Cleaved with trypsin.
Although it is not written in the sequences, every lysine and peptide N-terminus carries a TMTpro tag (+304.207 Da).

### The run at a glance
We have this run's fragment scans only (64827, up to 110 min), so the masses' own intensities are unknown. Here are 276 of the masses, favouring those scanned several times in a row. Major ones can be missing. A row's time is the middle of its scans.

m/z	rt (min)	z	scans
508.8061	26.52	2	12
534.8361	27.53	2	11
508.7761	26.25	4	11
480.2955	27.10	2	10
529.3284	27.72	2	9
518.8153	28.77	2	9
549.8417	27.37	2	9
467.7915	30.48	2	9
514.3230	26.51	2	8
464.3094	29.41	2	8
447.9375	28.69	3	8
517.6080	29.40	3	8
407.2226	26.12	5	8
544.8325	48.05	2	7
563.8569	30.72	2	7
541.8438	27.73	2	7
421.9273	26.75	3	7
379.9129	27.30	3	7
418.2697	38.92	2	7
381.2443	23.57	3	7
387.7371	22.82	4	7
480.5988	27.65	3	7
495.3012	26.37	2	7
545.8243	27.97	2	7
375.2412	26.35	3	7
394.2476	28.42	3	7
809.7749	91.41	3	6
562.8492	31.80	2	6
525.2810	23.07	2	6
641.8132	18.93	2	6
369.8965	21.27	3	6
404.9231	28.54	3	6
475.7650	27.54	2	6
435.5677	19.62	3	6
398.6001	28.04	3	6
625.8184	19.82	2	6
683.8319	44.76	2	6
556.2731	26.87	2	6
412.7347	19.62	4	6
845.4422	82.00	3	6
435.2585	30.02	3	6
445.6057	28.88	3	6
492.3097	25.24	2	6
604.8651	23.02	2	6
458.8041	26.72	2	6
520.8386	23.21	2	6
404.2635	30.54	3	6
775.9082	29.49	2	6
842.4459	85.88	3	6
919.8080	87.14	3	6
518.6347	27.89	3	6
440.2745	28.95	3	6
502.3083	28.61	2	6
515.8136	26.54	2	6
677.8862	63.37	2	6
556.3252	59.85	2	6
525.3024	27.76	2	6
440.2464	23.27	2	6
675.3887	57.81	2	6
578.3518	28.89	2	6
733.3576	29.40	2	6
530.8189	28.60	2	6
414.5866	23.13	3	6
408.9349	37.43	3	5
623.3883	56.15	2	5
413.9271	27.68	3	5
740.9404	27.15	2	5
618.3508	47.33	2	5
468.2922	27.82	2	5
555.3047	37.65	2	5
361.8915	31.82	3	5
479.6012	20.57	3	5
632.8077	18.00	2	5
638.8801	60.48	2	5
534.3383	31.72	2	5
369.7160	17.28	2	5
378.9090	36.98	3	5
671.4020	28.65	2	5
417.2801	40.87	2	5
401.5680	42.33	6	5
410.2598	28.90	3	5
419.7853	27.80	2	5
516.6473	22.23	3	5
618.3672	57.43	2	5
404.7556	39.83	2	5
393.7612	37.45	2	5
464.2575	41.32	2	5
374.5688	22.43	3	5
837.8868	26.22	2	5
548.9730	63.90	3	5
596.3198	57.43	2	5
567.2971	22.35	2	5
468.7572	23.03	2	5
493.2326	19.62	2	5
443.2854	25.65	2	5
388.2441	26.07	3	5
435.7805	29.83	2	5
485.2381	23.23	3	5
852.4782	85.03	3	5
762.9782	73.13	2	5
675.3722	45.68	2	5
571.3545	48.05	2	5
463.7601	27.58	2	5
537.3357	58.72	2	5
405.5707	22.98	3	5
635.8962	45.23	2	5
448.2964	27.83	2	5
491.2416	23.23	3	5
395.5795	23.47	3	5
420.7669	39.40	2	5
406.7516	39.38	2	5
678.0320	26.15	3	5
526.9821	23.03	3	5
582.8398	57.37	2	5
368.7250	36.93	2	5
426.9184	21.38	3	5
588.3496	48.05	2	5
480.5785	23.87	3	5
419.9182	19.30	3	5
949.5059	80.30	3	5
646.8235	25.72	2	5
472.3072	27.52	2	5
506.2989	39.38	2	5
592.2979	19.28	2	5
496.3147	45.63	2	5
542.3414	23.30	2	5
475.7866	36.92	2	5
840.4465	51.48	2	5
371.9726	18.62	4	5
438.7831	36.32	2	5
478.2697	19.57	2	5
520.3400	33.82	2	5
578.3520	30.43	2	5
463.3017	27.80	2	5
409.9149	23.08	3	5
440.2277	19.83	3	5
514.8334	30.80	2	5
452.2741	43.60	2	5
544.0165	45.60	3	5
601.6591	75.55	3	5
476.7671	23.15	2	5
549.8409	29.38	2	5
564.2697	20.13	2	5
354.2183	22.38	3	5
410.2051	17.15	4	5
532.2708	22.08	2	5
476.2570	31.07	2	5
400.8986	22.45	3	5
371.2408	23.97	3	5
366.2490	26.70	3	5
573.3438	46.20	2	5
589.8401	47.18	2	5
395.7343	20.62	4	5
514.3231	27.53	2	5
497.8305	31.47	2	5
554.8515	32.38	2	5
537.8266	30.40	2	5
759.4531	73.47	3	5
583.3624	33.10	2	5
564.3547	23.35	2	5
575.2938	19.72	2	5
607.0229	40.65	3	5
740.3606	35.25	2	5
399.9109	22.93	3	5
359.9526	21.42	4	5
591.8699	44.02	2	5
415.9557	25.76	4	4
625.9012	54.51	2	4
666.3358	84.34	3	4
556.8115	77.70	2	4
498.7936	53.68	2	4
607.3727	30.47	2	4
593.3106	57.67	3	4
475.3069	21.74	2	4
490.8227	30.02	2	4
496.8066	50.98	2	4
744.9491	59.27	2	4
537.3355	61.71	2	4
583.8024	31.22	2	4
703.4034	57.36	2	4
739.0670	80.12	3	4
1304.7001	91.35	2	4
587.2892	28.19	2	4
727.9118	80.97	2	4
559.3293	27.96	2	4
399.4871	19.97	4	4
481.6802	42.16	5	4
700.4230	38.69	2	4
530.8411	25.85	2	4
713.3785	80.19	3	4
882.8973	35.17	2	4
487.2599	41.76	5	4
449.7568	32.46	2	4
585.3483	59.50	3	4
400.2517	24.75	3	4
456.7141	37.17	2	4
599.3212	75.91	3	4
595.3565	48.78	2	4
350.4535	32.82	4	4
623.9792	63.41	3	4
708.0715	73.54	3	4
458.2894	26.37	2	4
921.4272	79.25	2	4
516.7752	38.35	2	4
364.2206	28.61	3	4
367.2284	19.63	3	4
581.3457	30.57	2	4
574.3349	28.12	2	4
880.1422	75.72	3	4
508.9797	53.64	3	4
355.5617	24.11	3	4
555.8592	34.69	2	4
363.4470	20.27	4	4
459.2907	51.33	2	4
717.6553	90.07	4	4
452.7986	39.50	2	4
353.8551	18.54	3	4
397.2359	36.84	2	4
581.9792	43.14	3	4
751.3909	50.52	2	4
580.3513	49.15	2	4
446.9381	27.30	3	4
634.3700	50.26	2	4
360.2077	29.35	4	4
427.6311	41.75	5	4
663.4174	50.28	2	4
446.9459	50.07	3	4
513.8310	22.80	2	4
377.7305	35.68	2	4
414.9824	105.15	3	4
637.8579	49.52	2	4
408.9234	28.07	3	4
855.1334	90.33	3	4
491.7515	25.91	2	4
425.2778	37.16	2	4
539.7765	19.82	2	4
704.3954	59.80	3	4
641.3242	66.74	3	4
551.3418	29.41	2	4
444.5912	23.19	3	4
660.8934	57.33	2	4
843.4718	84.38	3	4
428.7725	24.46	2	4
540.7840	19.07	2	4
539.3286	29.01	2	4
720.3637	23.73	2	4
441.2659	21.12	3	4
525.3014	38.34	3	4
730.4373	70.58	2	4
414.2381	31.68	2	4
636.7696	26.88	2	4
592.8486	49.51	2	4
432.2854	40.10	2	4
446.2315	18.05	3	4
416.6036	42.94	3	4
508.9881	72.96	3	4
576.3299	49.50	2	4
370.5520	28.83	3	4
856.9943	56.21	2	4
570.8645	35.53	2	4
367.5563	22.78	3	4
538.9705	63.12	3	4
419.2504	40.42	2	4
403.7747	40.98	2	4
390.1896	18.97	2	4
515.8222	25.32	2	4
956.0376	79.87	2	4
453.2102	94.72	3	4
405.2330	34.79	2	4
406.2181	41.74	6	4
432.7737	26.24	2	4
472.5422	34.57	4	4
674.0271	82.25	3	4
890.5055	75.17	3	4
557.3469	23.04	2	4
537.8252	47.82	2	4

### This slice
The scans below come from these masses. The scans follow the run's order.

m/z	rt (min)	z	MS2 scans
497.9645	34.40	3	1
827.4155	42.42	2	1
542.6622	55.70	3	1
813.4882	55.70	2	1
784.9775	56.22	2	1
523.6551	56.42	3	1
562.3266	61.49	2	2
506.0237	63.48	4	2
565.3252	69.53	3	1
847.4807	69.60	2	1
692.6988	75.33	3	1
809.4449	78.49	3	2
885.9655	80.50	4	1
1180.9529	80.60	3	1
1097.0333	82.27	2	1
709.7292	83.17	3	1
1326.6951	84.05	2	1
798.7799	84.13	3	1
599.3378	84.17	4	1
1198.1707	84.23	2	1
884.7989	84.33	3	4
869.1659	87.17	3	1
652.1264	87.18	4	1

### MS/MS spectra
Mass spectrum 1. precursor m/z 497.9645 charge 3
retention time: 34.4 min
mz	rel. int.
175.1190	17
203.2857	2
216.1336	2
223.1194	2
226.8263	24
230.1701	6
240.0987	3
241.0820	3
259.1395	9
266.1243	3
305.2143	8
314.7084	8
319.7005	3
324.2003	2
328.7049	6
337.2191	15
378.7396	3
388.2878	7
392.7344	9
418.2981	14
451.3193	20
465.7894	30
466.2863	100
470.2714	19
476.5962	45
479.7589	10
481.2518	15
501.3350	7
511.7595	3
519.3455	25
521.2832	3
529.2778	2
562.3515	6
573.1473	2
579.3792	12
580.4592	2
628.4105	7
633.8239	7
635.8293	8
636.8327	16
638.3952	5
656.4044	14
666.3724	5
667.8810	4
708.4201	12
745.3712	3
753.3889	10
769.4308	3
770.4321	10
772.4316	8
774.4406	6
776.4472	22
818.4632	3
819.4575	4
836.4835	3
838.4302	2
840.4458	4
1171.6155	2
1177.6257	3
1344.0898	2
Proposed peptide: LTHQEQK (confident)
Assignments:
451.3193  y1
579.3792  y2
708.4201  y3
836.4835  y4
418.2981  b1
519.3455  b2
656.4044  b3
328.7049  b3(2+)
392.7344  b4(2+)
521.2832  b6(2+)
562.3515  y2-17
818.4632  y4-18
819.4575  y4-17
529.2778  y6-17(2+)
501.3350  b2-18
638.3952  b3-18
319.7005  b3-18(2+)
628.4105  a3
305.2143  tag ion

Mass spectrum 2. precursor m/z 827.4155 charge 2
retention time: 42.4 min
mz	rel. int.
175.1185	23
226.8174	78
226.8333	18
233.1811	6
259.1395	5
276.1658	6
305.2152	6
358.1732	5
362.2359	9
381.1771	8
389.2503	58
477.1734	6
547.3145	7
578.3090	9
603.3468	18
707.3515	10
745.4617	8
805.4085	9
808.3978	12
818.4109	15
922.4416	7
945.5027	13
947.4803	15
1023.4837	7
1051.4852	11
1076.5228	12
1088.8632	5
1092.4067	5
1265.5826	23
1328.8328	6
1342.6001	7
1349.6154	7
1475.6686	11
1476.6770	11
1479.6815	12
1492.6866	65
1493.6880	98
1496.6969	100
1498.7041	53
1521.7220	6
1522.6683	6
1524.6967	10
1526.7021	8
Proposed peptide: GSEETNEVDLTR (confident)
Assignments:
175.1185  y1
276.1658  y2
389.2503  y3
603.3468  y5
947.4803  y8
1076.5228  y9
362.2359  b1
578.3090  b3
707.3515  b4
808.3978  b5
922.4416  b6
1051.4852  b7
1265.5826  b9
259.1395  y2-17
1023.4837  a7
818.4109  prec-18(2+)
305.2152  tag ion

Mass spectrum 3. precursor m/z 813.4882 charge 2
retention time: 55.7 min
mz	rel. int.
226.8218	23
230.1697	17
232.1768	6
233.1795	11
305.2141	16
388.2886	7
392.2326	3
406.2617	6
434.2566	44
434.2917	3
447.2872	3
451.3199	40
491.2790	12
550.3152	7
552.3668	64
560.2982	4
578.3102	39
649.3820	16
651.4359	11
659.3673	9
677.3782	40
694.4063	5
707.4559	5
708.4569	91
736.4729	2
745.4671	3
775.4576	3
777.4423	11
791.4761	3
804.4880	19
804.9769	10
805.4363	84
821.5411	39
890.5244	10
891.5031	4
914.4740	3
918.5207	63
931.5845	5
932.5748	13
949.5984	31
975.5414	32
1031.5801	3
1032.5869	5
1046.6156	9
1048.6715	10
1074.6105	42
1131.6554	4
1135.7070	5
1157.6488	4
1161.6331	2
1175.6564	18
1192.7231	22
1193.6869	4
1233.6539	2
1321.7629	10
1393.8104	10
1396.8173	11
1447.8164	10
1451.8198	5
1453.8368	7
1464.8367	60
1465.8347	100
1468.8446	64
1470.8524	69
Proposed peptide: EGSVQIGVTK (confident)
Assignments:
451.3199  y1
552.3668  y2
651.4359  y3
708.4569  y4
821.5411  y5
949.5984  y6
1048.6715  y7
1135.7070  y8
1192.7231  y9
434.2566  b1
491.2790  b2
578.3102  b3
677.3782  b4
805.4363  b5
918.5207  b6
975.5414  b7
1074.6105  b8
1175.6564  b9
434.2917  y1-17
931.5845  y6-18
932.5748  y6-17
560.2982  b3-18
659.3673  b4-18
1157.6488  b9-18
406.2617  a1
550.3152  a3
649.3820  a4
777.4423  a5
890.5244  a6
1046.6156  a8
804.4880  prec-18(2+)
804.9769  prec-17(2+)
305.2141  tag ion

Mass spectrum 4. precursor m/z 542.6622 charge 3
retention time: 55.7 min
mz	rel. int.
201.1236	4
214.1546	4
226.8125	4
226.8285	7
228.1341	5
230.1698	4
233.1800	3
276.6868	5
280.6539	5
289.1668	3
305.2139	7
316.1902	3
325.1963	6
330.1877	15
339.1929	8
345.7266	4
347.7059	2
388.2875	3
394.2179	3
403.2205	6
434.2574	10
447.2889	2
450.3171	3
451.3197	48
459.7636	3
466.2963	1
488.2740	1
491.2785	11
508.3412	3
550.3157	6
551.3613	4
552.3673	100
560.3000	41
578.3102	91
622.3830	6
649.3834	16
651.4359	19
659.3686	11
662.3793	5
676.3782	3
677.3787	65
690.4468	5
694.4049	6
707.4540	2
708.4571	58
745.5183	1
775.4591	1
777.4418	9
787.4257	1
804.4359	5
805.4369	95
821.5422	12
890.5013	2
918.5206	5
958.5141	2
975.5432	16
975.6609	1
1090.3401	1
The same neutral mass as scan 3, in a different charge state and at about the same time. The peaks in common include scan 3's b5, b6, b7, y1, y2, y3, y4 and y5.
Proposed peptide: EGSVQIGVTK (confident)
Assignments:
451.3197  y1
552.3673  y2
276.6868  y2(2+)
651.4359  y3
708.4571  y4
821.5422  y5
434.2574  b1
491.2785  b2
578.3102  b3
677.3787  b4
805.4369  b5
918.5206  b6
975.5432  b7
690.4468  y4-18
345.7266  y4-18(2+)
466.2963  y6-18(2+)
560.3000  b3-18
659.3686  b4-18
787.4257  b5-18
958.5141  b7-17
550.3157  a3
649.3834  a4
777.4418  a5
201.1236  int(VT)
228.1341  int(VQ)
305.2139  tag ion

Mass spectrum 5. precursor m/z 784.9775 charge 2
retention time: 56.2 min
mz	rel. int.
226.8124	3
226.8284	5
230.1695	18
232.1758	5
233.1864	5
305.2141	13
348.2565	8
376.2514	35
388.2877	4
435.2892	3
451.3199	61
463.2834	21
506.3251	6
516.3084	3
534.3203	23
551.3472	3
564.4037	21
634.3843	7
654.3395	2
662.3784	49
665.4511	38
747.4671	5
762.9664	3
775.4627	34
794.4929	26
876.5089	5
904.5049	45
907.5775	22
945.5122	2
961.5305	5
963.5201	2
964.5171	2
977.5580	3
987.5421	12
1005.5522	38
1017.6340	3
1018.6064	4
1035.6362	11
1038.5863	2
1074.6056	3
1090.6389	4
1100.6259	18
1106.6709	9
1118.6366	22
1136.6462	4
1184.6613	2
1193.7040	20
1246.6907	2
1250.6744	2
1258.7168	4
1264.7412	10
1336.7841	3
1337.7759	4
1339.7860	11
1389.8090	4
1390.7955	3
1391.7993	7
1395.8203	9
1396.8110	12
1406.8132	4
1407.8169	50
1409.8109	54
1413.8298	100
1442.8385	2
Proposed peptide: ASAQLETIK (confident)
Assignments:
451.3199  y1
564.4037  y2
665.4511  y3
794.4929  y4
907.5775  y5
1035.6362  y6
1106.6709  y7
1193.7040  y8
376.2514  b1
463.2834  b2
534.3203  b3
662.3784  b4
775.4627  b5
904.5049  b6
1005.5522  b7
1118.6366  b8
1017.6340  y6-18
1018.6064  y6-17
516.3084  b3-18
987.5421  b7-18
1100.6259  b8-18
348.2565  a1
435.2892  a2
506.3251  a3
634.3843  a4
747.4671  a5
876.5089  a6
977.5580  a7
1090.6389  a8
305.2141  tag ion

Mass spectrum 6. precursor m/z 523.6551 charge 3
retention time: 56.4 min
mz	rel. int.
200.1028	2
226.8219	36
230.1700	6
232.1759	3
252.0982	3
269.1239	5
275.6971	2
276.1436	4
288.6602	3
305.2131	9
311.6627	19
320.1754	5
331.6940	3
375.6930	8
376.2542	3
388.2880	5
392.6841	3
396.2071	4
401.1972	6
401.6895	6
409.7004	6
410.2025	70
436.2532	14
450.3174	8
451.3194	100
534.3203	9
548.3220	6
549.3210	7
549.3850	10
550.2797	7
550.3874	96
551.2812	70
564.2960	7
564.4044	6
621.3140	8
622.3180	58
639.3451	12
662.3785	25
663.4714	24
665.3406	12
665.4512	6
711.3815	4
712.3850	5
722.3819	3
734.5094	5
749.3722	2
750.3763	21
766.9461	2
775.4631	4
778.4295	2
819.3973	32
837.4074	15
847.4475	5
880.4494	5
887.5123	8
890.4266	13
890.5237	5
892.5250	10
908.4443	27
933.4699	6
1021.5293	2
Same neutral mass as scan 5, in a different charge state and at about the same time. Shared peaks include that scan's b1, b3, b4, b5, y1, y2 and y3.
Proposed peptide: ASAQLETIK (confident)
Assignments:
451.3194  y1
564.4044  y2
665.4512  y3
376.2542  b1
534.3203  b3
662.3785  b4
775.4631  b5
305.2131  tag ion

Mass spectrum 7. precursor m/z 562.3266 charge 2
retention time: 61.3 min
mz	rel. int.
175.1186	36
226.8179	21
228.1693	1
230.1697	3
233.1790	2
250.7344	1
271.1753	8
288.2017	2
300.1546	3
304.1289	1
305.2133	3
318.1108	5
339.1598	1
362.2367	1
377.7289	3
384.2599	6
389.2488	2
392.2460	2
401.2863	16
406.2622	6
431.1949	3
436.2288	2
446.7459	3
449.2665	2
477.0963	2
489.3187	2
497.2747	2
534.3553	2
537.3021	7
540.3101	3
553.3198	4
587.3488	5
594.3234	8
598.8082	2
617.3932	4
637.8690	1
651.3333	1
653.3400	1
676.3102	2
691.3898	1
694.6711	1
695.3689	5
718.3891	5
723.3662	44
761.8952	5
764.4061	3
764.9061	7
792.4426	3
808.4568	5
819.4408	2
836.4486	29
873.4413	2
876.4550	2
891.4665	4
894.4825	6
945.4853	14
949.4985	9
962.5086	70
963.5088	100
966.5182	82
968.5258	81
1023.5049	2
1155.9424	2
Proposed peptide: TMGELLR (confident)
Assignments:
175.1186  y1
288.2017  y2
401.2863  y3
587.3488  y5
718.3891  y6
406.2622  b1
537.3021  b2
594.3234  b3
723.3662  b4
836.4486  b5
271.1753  y2-17
384.2599  y3-17
695.3689  a4
808.4568  a5
553.3198  prec-18(2+)
300.1546  int(GEL)
318.1108  int(MGE)
431.1949  int(MGEL)
305.2133  tag ion

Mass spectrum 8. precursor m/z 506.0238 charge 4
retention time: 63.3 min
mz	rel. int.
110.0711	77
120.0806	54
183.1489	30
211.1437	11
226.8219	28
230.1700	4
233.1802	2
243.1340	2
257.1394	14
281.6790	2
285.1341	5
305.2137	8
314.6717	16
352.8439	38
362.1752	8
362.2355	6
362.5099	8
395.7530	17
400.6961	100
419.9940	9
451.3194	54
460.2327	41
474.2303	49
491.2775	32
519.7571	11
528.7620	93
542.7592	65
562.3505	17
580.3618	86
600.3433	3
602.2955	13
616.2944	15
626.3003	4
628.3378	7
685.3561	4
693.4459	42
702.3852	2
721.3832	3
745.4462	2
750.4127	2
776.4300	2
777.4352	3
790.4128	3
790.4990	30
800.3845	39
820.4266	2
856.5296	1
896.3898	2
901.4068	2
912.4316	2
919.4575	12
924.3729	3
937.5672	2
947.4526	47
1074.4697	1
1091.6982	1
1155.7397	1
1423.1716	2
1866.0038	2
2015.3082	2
Proposed peptide: GEHGDFHFPLEK (confident)
Assignments:
451.3194  y1
580.3618  y2
693.4459  y3
790.4990  y4
395.7530  y4(2+)
937.5672  y5
362.2355  b1
491.2775  b2
628.3378  b3
314.6717  b3(2+)
685.3561  b4
800.3845  b5
400.6961  b5(2+)
947.4526  b6
474.2303  b6(2+)
542.7592  b7(2+)
362.1752  b7(3+)
616.2944  b8(2+)
562.3505  y2-18
281.6790  y2-18(2+)
600.3433  a3
919.4575  a6
183.1489  int(PL-28)
211.1437  int(PL)
243.1340  int(LE)
257.1394  int(FH-28)
285.1341  int(FH)
110.0711  H immonium
120.0806  F immonium
305.2137  tag ion
362.5099  b7(3+) 13C

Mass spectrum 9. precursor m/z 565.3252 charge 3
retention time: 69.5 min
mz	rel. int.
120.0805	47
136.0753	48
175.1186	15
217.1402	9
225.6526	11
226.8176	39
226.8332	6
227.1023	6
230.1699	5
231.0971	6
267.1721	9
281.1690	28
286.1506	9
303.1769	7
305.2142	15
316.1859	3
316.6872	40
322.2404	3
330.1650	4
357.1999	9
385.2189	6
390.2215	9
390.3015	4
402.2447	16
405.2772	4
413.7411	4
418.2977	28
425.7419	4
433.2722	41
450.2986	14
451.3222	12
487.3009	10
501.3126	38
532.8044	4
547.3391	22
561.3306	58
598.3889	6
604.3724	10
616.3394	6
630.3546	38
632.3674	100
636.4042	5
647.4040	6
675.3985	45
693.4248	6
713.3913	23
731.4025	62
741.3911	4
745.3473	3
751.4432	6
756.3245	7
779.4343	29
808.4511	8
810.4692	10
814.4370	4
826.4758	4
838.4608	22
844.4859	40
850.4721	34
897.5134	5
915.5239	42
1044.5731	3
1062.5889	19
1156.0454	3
Proposed peptide: QQAFALTEVVQR (confident)
Assignments:
175.1186  y1
303.1769  y2
402.2447  y3
501.3126  y4
630.3546  y5
731.4025  y6
844.4859  y7
915.5239  y8
1062.5889  y9
433.2722  b1
561.3306  b2
632.3674  b3
779.4343  b4
850.4721  b5
286.1506  y2-17
385.2189  y3-17
713.3913  y6-18
357.1999  y6-18(2+)
826.4758  y7-18
413.7411  y7-18(2+)
897.5134  y8-18
1044.5731  y9-18
405.2772  a1
604.3724  a3
751.4432  a4
231.0971  int(TE)
330.1650  int(TEV)
120.0805  F immonium
305.2142  tag ion

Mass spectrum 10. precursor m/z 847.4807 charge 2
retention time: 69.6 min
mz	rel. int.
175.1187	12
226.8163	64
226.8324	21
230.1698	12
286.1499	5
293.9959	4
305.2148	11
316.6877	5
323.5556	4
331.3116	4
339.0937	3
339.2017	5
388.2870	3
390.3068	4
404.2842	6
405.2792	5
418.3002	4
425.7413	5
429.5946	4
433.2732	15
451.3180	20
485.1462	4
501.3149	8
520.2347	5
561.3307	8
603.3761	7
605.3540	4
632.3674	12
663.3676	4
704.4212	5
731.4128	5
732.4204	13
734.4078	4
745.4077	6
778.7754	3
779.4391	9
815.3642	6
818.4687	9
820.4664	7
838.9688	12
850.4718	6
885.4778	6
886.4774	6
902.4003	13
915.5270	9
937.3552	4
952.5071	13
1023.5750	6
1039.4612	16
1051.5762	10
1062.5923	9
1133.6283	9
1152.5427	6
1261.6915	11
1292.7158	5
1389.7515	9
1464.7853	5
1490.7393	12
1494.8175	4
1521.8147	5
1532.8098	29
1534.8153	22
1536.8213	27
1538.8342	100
Same neutral mass as scan 9, at another charge and at about the same time. Shared peaks include that scan's b3, b4, b5, y1, y4, y6, y8 and y9.
Proposed peptide: QQAFALTEVVQR (confident)
Assignments:
175.1187  y1
501.3149  y4
731.4128  y6
915.5270  y8
1062.5923  y9
1133.6283  y10
1261.6915  y11
433.2732  b1
561.3307  b2
632.3674  b3
779.4391  b4
850.4718  b5
1292.7158  b9
286.1499  y2-17
405.2792  a1
838.9688  prec-17(2+)
305.2148  tag ion
Further peaks fit a co-eluting peptide: VAQEYGVPLQLHSGSGFYER/3 at m/z 847.77, with b3 603.3761, b4 732.4204, y7 815.3642, y8 902.4003, b6 952.5071, y9 1039.4612, b7 1051.5762, y10 1152.5427, y13 1490.7393

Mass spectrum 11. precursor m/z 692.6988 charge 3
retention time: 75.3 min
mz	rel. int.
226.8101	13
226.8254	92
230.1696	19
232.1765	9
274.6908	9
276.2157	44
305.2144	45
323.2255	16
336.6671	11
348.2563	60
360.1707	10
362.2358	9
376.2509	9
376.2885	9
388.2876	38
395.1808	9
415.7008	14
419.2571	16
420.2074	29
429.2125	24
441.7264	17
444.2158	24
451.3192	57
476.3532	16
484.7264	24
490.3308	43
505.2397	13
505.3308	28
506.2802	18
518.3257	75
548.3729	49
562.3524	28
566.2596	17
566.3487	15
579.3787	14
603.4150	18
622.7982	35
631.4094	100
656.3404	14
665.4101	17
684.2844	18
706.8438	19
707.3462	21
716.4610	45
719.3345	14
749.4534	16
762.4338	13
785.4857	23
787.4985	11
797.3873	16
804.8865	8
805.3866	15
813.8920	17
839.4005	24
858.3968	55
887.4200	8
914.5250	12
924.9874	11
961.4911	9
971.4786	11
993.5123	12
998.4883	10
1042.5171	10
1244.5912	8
Proposed peptide: none found

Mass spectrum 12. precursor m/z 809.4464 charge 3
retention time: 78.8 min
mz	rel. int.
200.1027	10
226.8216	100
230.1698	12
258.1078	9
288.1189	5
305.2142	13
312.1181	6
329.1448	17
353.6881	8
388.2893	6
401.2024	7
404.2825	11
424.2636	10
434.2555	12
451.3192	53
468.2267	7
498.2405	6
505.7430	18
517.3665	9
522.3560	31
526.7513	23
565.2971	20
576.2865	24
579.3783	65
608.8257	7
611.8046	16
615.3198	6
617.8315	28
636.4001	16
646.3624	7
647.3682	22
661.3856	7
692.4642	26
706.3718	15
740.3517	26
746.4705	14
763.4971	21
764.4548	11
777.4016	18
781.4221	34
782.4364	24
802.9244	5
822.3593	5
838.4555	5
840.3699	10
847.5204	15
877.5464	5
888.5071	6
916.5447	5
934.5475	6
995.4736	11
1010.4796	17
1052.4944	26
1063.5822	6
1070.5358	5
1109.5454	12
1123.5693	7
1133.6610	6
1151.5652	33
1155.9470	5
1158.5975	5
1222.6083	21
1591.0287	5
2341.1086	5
Proposed peptide: NSEAAW[+31.9898]GVAQEAIAIGAK (fairly confident)
Assignments:
451.3192  y1
522.3560  y2
579.3783  y3
692.4642  y4
763.4971  y5
706.3718  b4
777.4016  b5
995.4736  b6
1052.4944  b7
1151.5652  b8
1222.6083  b9
746.4705  y5-17
1123.5693  a8
288.1189  int(SEA)
329.1448  int(AQE)
305.2142  tag ion

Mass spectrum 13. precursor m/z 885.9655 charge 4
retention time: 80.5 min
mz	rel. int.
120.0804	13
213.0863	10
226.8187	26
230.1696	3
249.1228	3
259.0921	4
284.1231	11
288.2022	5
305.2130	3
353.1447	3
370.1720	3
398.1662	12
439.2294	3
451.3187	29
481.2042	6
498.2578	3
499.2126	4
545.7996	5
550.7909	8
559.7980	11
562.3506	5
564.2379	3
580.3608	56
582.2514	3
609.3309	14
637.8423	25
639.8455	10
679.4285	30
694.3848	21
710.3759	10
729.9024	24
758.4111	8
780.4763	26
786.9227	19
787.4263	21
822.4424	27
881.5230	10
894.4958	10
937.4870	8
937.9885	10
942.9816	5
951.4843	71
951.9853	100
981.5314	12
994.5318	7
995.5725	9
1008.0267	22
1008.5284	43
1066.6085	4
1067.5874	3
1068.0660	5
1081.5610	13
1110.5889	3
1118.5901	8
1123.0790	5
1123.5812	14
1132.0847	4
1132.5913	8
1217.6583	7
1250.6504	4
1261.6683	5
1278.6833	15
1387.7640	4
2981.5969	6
Proposed peptide: NSGFIASHVGLAGGAEEIFTPDANTTVEK (fairly confident); alternatively NSGFIASHVGLAGGAEEIFTPEGNTTVEK (doubtful)
Assignments for the leading candidate:
451.3187  y1
580.3608  y2
679.4285  y3
780.4763  y4
881.5230  y5
995.5725  y6
1066.6085  y7
1278.6833  y9
639.8455  y9(2+)
710.3759  b4
894.4958  b6
981.5314  b7
1118.5901  b8
559.7980  b8(2+)
1217.6583  b9
609.3309  b9(2+)
637.8423  b10(2+)
1387.7640  b11
694.3848  b11(2+)
729.9024  b12(2+)
758.4111  b13(2+)
786.9227  b14(2+)
822.4424  b15(2+)
951.4843  b17(2+)
1008.0267  b18(2+)
1081.5610  b19(2+)
1132.0847  b20(2+)
562.3506  y2-18
550.7909  b8-18(2+)
1123.0790  b20-18(2+)
1123.5812  b20-17(2+)
213.0863  int(PD)
249.1228  int(FT)
259.0921  int(EE)
284.1231  int(PDA)
398.1662  int(PDAN)
499.2126  int(PDANT)
120.0804  F immonium
305.2130  tag ion
787.4263  b14(2+) 13C
951.9853  b17(2+) 13C
1008.5284  b18(2+) 13C
1132.5913  b20(2+) 13C

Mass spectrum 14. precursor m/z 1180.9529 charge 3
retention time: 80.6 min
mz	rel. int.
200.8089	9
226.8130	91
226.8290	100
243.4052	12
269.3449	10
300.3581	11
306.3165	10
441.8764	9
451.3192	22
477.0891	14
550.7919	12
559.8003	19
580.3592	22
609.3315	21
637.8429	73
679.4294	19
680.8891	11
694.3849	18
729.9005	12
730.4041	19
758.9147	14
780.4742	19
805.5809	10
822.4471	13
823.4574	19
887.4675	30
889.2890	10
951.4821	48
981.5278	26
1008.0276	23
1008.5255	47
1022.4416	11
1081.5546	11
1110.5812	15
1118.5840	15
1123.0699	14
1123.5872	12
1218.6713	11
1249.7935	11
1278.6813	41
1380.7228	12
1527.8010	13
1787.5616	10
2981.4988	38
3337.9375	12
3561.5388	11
Proposed peptide: NSGFIASHVGLAGGAEEIFTPEGNTTVEK (leaning); alternatively NSGFIASHVGLAGGAEEIFTPDANTTVEK (doubtful)
Assignments for the leading candidate:
451.3192  y1
580.3592  y2
679.4294  y3
780.4742  y4
1278.6813  y9
823.4574  b5
981.5278  b7
1118.5840  b8
559.8003  b8(2+)
609.3315  b9(2+)
637.8429  b10(2+)
694.3849  b11(2+)
729.9005  b12(2+)
822.4471  b15(2+)
951.4821  b17(2+)
1008.0276  b18(2+)
1081.5546  b19(2+)
550.7919  b8-18(2+)
1123.0699  b20-18(2+)
730.4041  b12(2+) 13C
1008.5255  b18(2+) 13C

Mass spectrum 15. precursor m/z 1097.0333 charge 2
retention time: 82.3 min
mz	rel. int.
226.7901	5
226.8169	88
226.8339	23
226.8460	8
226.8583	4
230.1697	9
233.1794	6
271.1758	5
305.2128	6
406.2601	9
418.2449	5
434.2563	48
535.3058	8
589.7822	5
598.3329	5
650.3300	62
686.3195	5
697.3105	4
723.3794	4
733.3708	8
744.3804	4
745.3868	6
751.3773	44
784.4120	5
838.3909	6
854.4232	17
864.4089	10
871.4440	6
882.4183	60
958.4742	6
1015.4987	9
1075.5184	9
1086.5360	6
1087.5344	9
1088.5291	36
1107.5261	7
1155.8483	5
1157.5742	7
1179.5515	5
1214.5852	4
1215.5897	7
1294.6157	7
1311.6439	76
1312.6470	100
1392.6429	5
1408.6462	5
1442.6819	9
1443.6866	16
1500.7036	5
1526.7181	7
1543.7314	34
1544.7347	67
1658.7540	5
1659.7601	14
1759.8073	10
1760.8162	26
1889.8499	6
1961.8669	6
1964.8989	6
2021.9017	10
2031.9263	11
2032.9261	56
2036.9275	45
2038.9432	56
Proposed peptide: ETDTMPGAAGSSWYFLR (confident)
Assignments:
598.3329  y4
784.4120  y5
871.4440  y6
958.4742  y7
1015.4987  y8
1086.5360  y9
1157.5742  y10
1214.5852  y11
1311.6439  y12
1442.6819  y13
1543.7314  y14
1658.7540  y15
1759.8073  y16
434.2563  b1
535.3058  b2
650.3300  b3
751.3773  b4
882.4183  b5
1107.5261  b8
271.1758  y2-17
418.2449  y3-17
854.4232  y6-17
1294.6157  y12-17
1526.7181  y14-17
733.3708  b4-18
864.4089  b5-18
406.2601  a1
723.3794  a4
305.2128  tag ion
1312.6470  y12 13C

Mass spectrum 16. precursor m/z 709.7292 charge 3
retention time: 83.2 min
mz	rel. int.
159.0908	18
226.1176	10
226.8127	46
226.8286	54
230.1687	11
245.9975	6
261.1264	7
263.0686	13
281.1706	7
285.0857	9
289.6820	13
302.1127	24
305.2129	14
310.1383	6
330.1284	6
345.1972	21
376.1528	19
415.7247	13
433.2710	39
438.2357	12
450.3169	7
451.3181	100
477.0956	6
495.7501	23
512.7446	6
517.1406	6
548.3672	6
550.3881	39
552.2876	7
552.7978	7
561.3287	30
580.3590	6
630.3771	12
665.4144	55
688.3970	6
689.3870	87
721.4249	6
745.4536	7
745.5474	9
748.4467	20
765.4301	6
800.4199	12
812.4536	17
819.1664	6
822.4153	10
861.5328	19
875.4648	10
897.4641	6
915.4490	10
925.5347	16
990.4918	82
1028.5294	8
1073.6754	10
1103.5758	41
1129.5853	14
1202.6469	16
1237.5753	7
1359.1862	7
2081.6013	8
Proposed peptide: QQQWDLVLM[+15.9949]DVK (confident)
Assignments:
451.3181  y1
550.3881  y2
665.4144  y3
812.4536  y4
925.5347  y5
433.2710  b1
561.3287  b2
689.3870  b3
875.4648  b4
990.4918  b5
1103.5758  b6
1202.6469  b7
748.4467  y4-64
861.5328  y5-64
688.3970  prec-64(3+)
261.1264  int(LM[+15.9949])
263.0686  int(M[+15.9949]D)
302.1127  int(WD)
376.1528  int(LM[+15.9949]D)
159.0908  W immonium
305.2129  tag ion

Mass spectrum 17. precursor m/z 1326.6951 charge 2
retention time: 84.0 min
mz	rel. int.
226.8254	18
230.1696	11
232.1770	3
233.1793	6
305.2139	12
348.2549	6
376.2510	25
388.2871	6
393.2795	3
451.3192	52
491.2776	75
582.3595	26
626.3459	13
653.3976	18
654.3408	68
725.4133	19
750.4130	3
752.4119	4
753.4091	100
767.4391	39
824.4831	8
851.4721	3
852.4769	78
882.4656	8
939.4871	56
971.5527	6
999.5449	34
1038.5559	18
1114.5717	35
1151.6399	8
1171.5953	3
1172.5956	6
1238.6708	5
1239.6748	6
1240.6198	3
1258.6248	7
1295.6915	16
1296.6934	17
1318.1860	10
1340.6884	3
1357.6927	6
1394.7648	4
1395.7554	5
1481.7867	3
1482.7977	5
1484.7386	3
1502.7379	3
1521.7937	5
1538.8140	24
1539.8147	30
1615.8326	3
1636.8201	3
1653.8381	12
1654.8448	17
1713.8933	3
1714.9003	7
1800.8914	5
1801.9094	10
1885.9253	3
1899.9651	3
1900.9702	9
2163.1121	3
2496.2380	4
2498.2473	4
Proposed peptide: ADYVVFN[+0.9840]GSVGSLVGDNAMK (confident)
Assignments:
451.3192  y1
582.3595  y2
653.3976  y3
767.4391  y4
882.4656  y5
939.4871  y6
1038.5559  y7
1151.6399  y8
1238.6708  y9
1295.6915  y10
1394.7648  y11
1481.7867  y12
1538.8140  y13
1653.8381  y14
1899.9651  y16
376.2510  b1
491.2776  b2
654.3408  b3
753.4091  b4
852.4769  b5
999.5449  b6
1114.5717  b7
1171.5953  b8
1258.6248  b9
1357.6927  b10
1713.8933  b14
750.4130  y4-17
1521.7937  y13-17
1636.8201  y14-17
1240.6198  b9-18
348.2549  a1
626.3459  a3
725.4133  a4
824.4831  a5
971.5527  a6
1318.1860  prec-17(2+)
305.2139  tag ion
1239.6748  y9 13C
1296.6934  y10 13C
1482.7977  y12 13C
1539.8147  y13 13C
1654.8448  y14 13C
1714.9003  b14 13C

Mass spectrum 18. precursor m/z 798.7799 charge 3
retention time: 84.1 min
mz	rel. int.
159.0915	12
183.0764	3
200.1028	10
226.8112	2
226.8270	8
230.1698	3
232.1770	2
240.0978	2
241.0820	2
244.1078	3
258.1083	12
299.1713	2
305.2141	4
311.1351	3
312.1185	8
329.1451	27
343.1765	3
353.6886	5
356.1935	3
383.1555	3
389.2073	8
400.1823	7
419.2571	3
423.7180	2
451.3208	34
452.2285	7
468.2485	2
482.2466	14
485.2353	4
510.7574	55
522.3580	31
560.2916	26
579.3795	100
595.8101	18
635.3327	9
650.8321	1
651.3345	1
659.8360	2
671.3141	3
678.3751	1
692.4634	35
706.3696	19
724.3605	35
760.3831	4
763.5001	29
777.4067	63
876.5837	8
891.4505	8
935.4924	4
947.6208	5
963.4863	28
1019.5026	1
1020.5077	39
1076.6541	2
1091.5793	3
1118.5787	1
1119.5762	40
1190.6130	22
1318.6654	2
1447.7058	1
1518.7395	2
Relative to scan 12, this peptide measures about 32.00 Da lighter. The peaks in common include that scan's b4, b5, y1, y2, y3, y4 and y5. Moved by the same mass: that scan's b6 to 963.4863, b7 to 1020.5077, b8 to 1119.5762, b9 to 1190.6130.
Proposed peptide: NSEAAWGVAQEAIAIGAK (confident)
Assignments:
451.3208  y1
522.3580  y2
579.3795  y3
692.4634  y4
763.5001  y5
876.5837  y6
947.6208  y7
1076.6541  y8
419.2571  b1
635.3327  b3
706.3696  b4
777.4067  b5
963.4863  b6
1020.5077  b7
1119.5762  b8
1190.6130  b9
1318.6654  b10
1447.7058  b11
1518.7395  b12
760.3831  b5-17
678.3751  a4
935.4924  a6
1091.5793  a8
200.1028  int(AQ)
240.0978  int(QE-18)
244.1078  int(WG)
258.1083  int(QE)
299.1713  int(VAQ)
311.1351  int(AQE-18)
329.1451  int(AQE)
343.1765  int(WGV)
356.1935  int(GVAQ)
400.1823  int(AQEA)
159.0915  W immonium
305.2141  tag ion

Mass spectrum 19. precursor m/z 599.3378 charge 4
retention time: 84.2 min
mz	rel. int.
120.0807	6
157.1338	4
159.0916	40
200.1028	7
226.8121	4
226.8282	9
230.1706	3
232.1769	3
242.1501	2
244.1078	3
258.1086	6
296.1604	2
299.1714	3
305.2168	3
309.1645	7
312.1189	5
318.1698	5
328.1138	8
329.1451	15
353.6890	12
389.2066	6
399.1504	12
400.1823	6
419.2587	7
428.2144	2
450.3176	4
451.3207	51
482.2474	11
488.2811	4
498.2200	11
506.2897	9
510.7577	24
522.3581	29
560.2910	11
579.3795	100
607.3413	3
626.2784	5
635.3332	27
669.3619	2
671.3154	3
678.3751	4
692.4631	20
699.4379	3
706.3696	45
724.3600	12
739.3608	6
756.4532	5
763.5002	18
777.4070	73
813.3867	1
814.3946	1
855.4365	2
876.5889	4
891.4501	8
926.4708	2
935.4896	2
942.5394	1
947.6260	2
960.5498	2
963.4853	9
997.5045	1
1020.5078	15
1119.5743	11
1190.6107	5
The same neutral mass as scan 18, in a different charge state and at about the same time. Shared peaks include scan 18's b9, y1, y2, y3, y4, y5, y6 and y7.
Proposed peptide: NSEAAWGVAQEAIAIGAK (confident)
Assignments:
451.3207  y1
522.3581  y2
579.3795  y3
692.4631  y4
763.5002  y5
876.5889  y6
947.6260  y7
419.2587  b1
506.2897  b2
635.3332  b3
706.3696  b4
777.4070  b5
963.4853  b6
1020.5078  b7
1119.5743  b8
1190.6107  b9
488.2811  b2-18
607.3413  a3
678.3751  a4
935.4896  a6
200.1028  int(AQ)
242.1501  int(AIG)
244.1078  int(WG)
258.1086  int(QE)
299.1714  int(VAQ)
329.1451  int(AQE)
400.1823  int(AQEA)
428.2144  int(VAQE)
159.0916  W immonium
305.2168  tag ion

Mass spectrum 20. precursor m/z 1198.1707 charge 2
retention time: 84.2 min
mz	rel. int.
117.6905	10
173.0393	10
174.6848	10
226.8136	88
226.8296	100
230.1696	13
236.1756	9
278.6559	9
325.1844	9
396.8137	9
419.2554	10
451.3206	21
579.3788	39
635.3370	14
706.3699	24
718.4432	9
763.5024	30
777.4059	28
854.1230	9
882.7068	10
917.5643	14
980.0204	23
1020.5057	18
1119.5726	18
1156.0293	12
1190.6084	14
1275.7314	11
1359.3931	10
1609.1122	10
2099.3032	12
Proposed peptide: NSEAAWGVAQEAIAIGAK with an M+1 precursor (confident)
Assignments:
451.3206  y1
579.3788  y3
763.5024  y5
419.2554  b1
635.3370  b3
706.3699  b4
777.4059  b5
1020.5057  b7
1119.5726  b8
1190.6084  b9
980.0204  y17-17(2+)

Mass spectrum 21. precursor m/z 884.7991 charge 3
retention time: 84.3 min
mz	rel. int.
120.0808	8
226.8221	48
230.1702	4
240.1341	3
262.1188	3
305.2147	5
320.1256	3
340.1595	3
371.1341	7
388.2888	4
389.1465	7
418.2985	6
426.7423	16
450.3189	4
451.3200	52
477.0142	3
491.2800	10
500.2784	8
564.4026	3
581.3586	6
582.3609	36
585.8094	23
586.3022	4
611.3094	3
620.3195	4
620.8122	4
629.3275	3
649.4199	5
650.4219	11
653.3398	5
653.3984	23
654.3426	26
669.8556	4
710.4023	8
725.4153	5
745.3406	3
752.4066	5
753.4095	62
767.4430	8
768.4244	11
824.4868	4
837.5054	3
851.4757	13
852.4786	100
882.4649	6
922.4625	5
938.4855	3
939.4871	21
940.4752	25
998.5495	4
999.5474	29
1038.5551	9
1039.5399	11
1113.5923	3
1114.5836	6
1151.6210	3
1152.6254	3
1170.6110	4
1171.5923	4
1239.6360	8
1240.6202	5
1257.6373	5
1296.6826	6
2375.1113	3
Same neutral mass as scan 17, at another charge and at about the same time. A modification may sit on another residue here, which would move the fragments between the two sites. Recurring here: scan 17's b2, b3, b4, b5, b6, y1, y2 and y3.
Proposed peptide: ADYVVFNGSVGSLVGDN[+0.9840]AMK (leaning)
Assignments:
451.3200  y1
582.3609  y2
653.3984  y3
768.4244  y4
940.4752  y6
1039.5399  y7
1152.6254  y8
1296.6826  y10
491.2800  b2
654.3426  b3
753.4095  b4
852.4786  b5
999.5474  b6
1113.5923  b7
1170.6110  b8
1257.6373  b9
922.4625  y6-18
1240.6202  b9-17
725.4153  a4
824.4868  a5
262.1188  int(FN)
120.0808  F immonium
305.2147  tag ion

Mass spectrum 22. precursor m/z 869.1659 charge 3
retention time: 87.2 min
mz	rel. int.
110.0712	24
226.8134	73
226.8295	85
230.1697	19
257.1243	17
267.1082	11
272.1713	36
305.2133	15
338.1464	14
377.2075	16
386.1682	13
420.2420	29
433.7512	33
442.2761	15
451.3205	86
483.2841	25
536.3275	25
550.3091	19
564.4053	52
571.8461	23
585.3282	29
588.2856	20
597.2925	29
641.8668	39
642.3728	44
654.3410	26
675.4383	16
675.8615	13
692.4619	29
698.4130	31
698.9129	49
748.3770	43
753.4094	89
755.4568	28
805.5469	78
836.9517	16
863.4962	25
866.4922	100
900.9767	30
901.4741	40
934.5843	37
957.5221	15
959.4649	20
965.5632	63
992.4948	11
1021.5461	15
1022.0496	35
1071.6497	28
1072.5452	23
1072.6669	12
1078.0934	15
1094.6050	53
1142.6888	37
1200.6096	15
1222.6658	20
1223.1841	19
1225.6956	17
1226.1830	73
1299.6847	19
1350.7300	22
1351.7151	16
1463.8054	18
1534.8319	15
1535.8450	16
Proposed peptide: GYEVIVEQQIAHELQLK (confident)
Assignments:
451.3205  y1
564.4053  y2
692.4619  y3
805.5469  y4
934.5843  y5
1071.6497  y6
536.3275  y6(2+)
1142.6888  y7
571.8461  y7(2+)
654.3410  b3
753.4094  b4
866.4922  b5
965.5632  b6
1094.6050  b7
1222.6658  b8
1350.7300  b9
1463.8054  b10
1534.8319  b11
900.9767  b13(2+)
957.5221  b14(2+)
1021.5461  b15(2+)
1078.0934  b16(2+)
675.4383  y3-17
863.4962  prec-17(3+)
257.1243  int(QQ)
267.1082  int(HE)
338.1464  int(AHE)
386.1682  int(EQQ)
110.0712  H immonium
305.2133  tag ion
901.4741  b13(2+) 13C
1022.0496  b15(2+) 13C
1535.8450  b11 13C

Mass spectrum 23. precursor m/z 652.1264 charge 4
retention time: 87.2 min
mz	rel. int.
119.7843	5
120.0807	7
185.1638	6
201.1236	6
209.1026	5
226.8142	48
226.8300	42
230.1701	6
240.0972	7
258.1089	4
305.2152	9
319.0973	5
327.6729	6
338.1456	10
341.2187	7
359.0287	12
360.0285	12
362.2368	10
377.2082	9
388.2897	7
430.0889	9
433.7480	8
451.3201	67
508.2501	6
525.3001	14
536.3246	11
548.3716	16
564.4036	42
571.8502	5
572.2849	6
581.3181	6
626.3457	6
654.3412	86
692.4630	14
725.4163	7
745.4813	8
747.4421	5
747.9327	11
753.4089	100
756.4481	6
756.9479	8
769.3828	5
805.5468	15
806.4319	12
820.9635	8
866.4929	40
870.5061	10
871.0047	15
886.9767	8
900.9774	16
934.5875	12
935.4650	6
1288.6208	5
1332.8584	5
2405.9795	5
Same neutral mass as scan 22, at another charge and at about the same time. Shared peaks include that scan's b13(2+), y1, y2, y3, y4, y5, y6(2+) and y7(2+).
Proposed peptide: GYEVIVEQQIAHELQLK (confident)
Assignments:
451.3201  y1
564.4036  y2
692.4630  y3
805.5468  y4
934.5875  y5
536.3246  y6(2+)
571.8502  y7(2+)
756.4481  y10(2+)
820.9635  y11(2+)
870.5061  y12(2+)
362.2368  b1
525.3001  b2
654.3412  b3
753.4089  b4
866.4929  b5
900.9774  b13(2+)
747.4421  y10-18(2+)
747.9327  y10-17(2+)
626.3457  a3
725.4163  a4
209.1026  int(AH)
240.0972  int(EQ-18)
258.1089  int(EQ)
338.1456  int(AHE)
508.2501  int(HELQ)
305.2152  tag ion
756.9479  y10(2+) 13C
871.0047  y12(2+) 13C

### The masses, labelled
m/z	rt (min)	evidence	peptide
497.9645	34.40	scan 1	LTHQEQK
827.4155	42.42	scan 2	GSEETNEVDLTR
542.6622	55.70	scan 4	EGSVQIGVTK
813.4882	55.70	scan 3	EGSVQIGVTK
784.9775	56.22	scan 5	ASAQLETIK
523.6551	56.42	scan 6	ASAQLETIK
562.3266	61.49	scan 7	TMGELLR
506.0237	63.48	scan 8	GEHGDFHFPLEK
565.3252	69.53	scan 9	QQAFALTEVVQR
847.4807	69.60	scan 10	QQAFALTEVVQR
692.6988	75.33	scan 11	unknown
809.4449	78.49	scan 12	NSEAAW[+31.9898]GVAQEAIAIGAK
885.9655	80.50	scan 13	NSGFIASHVGLAGGAEEIFTPDANTTVEK
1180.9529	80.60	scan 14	NSGFIASHVGLAGGAEEIFTPEGNTTVEK (uncertain)
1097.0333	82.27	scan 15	ETDTMPGAAGSSWYFLR
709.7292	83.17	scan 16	QQQWDLVLM[+15.9949]DVK
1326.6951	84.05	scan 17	ADYVVFN[+0.9840]GSVGSLVGDNAMK
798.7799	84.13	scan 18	NSEAAWGVAQEAIAIGAK
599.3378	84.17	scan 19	NSEAAWGVAQEAIAIGAK
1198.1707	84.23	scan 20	NSEAAWGVAQEAIAIGAK with an M+1 precursor
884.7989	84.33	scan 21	ADYVVFNGSVGSLVGDN[+0.9840]AMK (uncertain)
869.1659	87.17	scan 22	GYEVIVEQQIAHELQLK
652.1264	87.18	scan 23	GYEVIVEQQIAHELQLK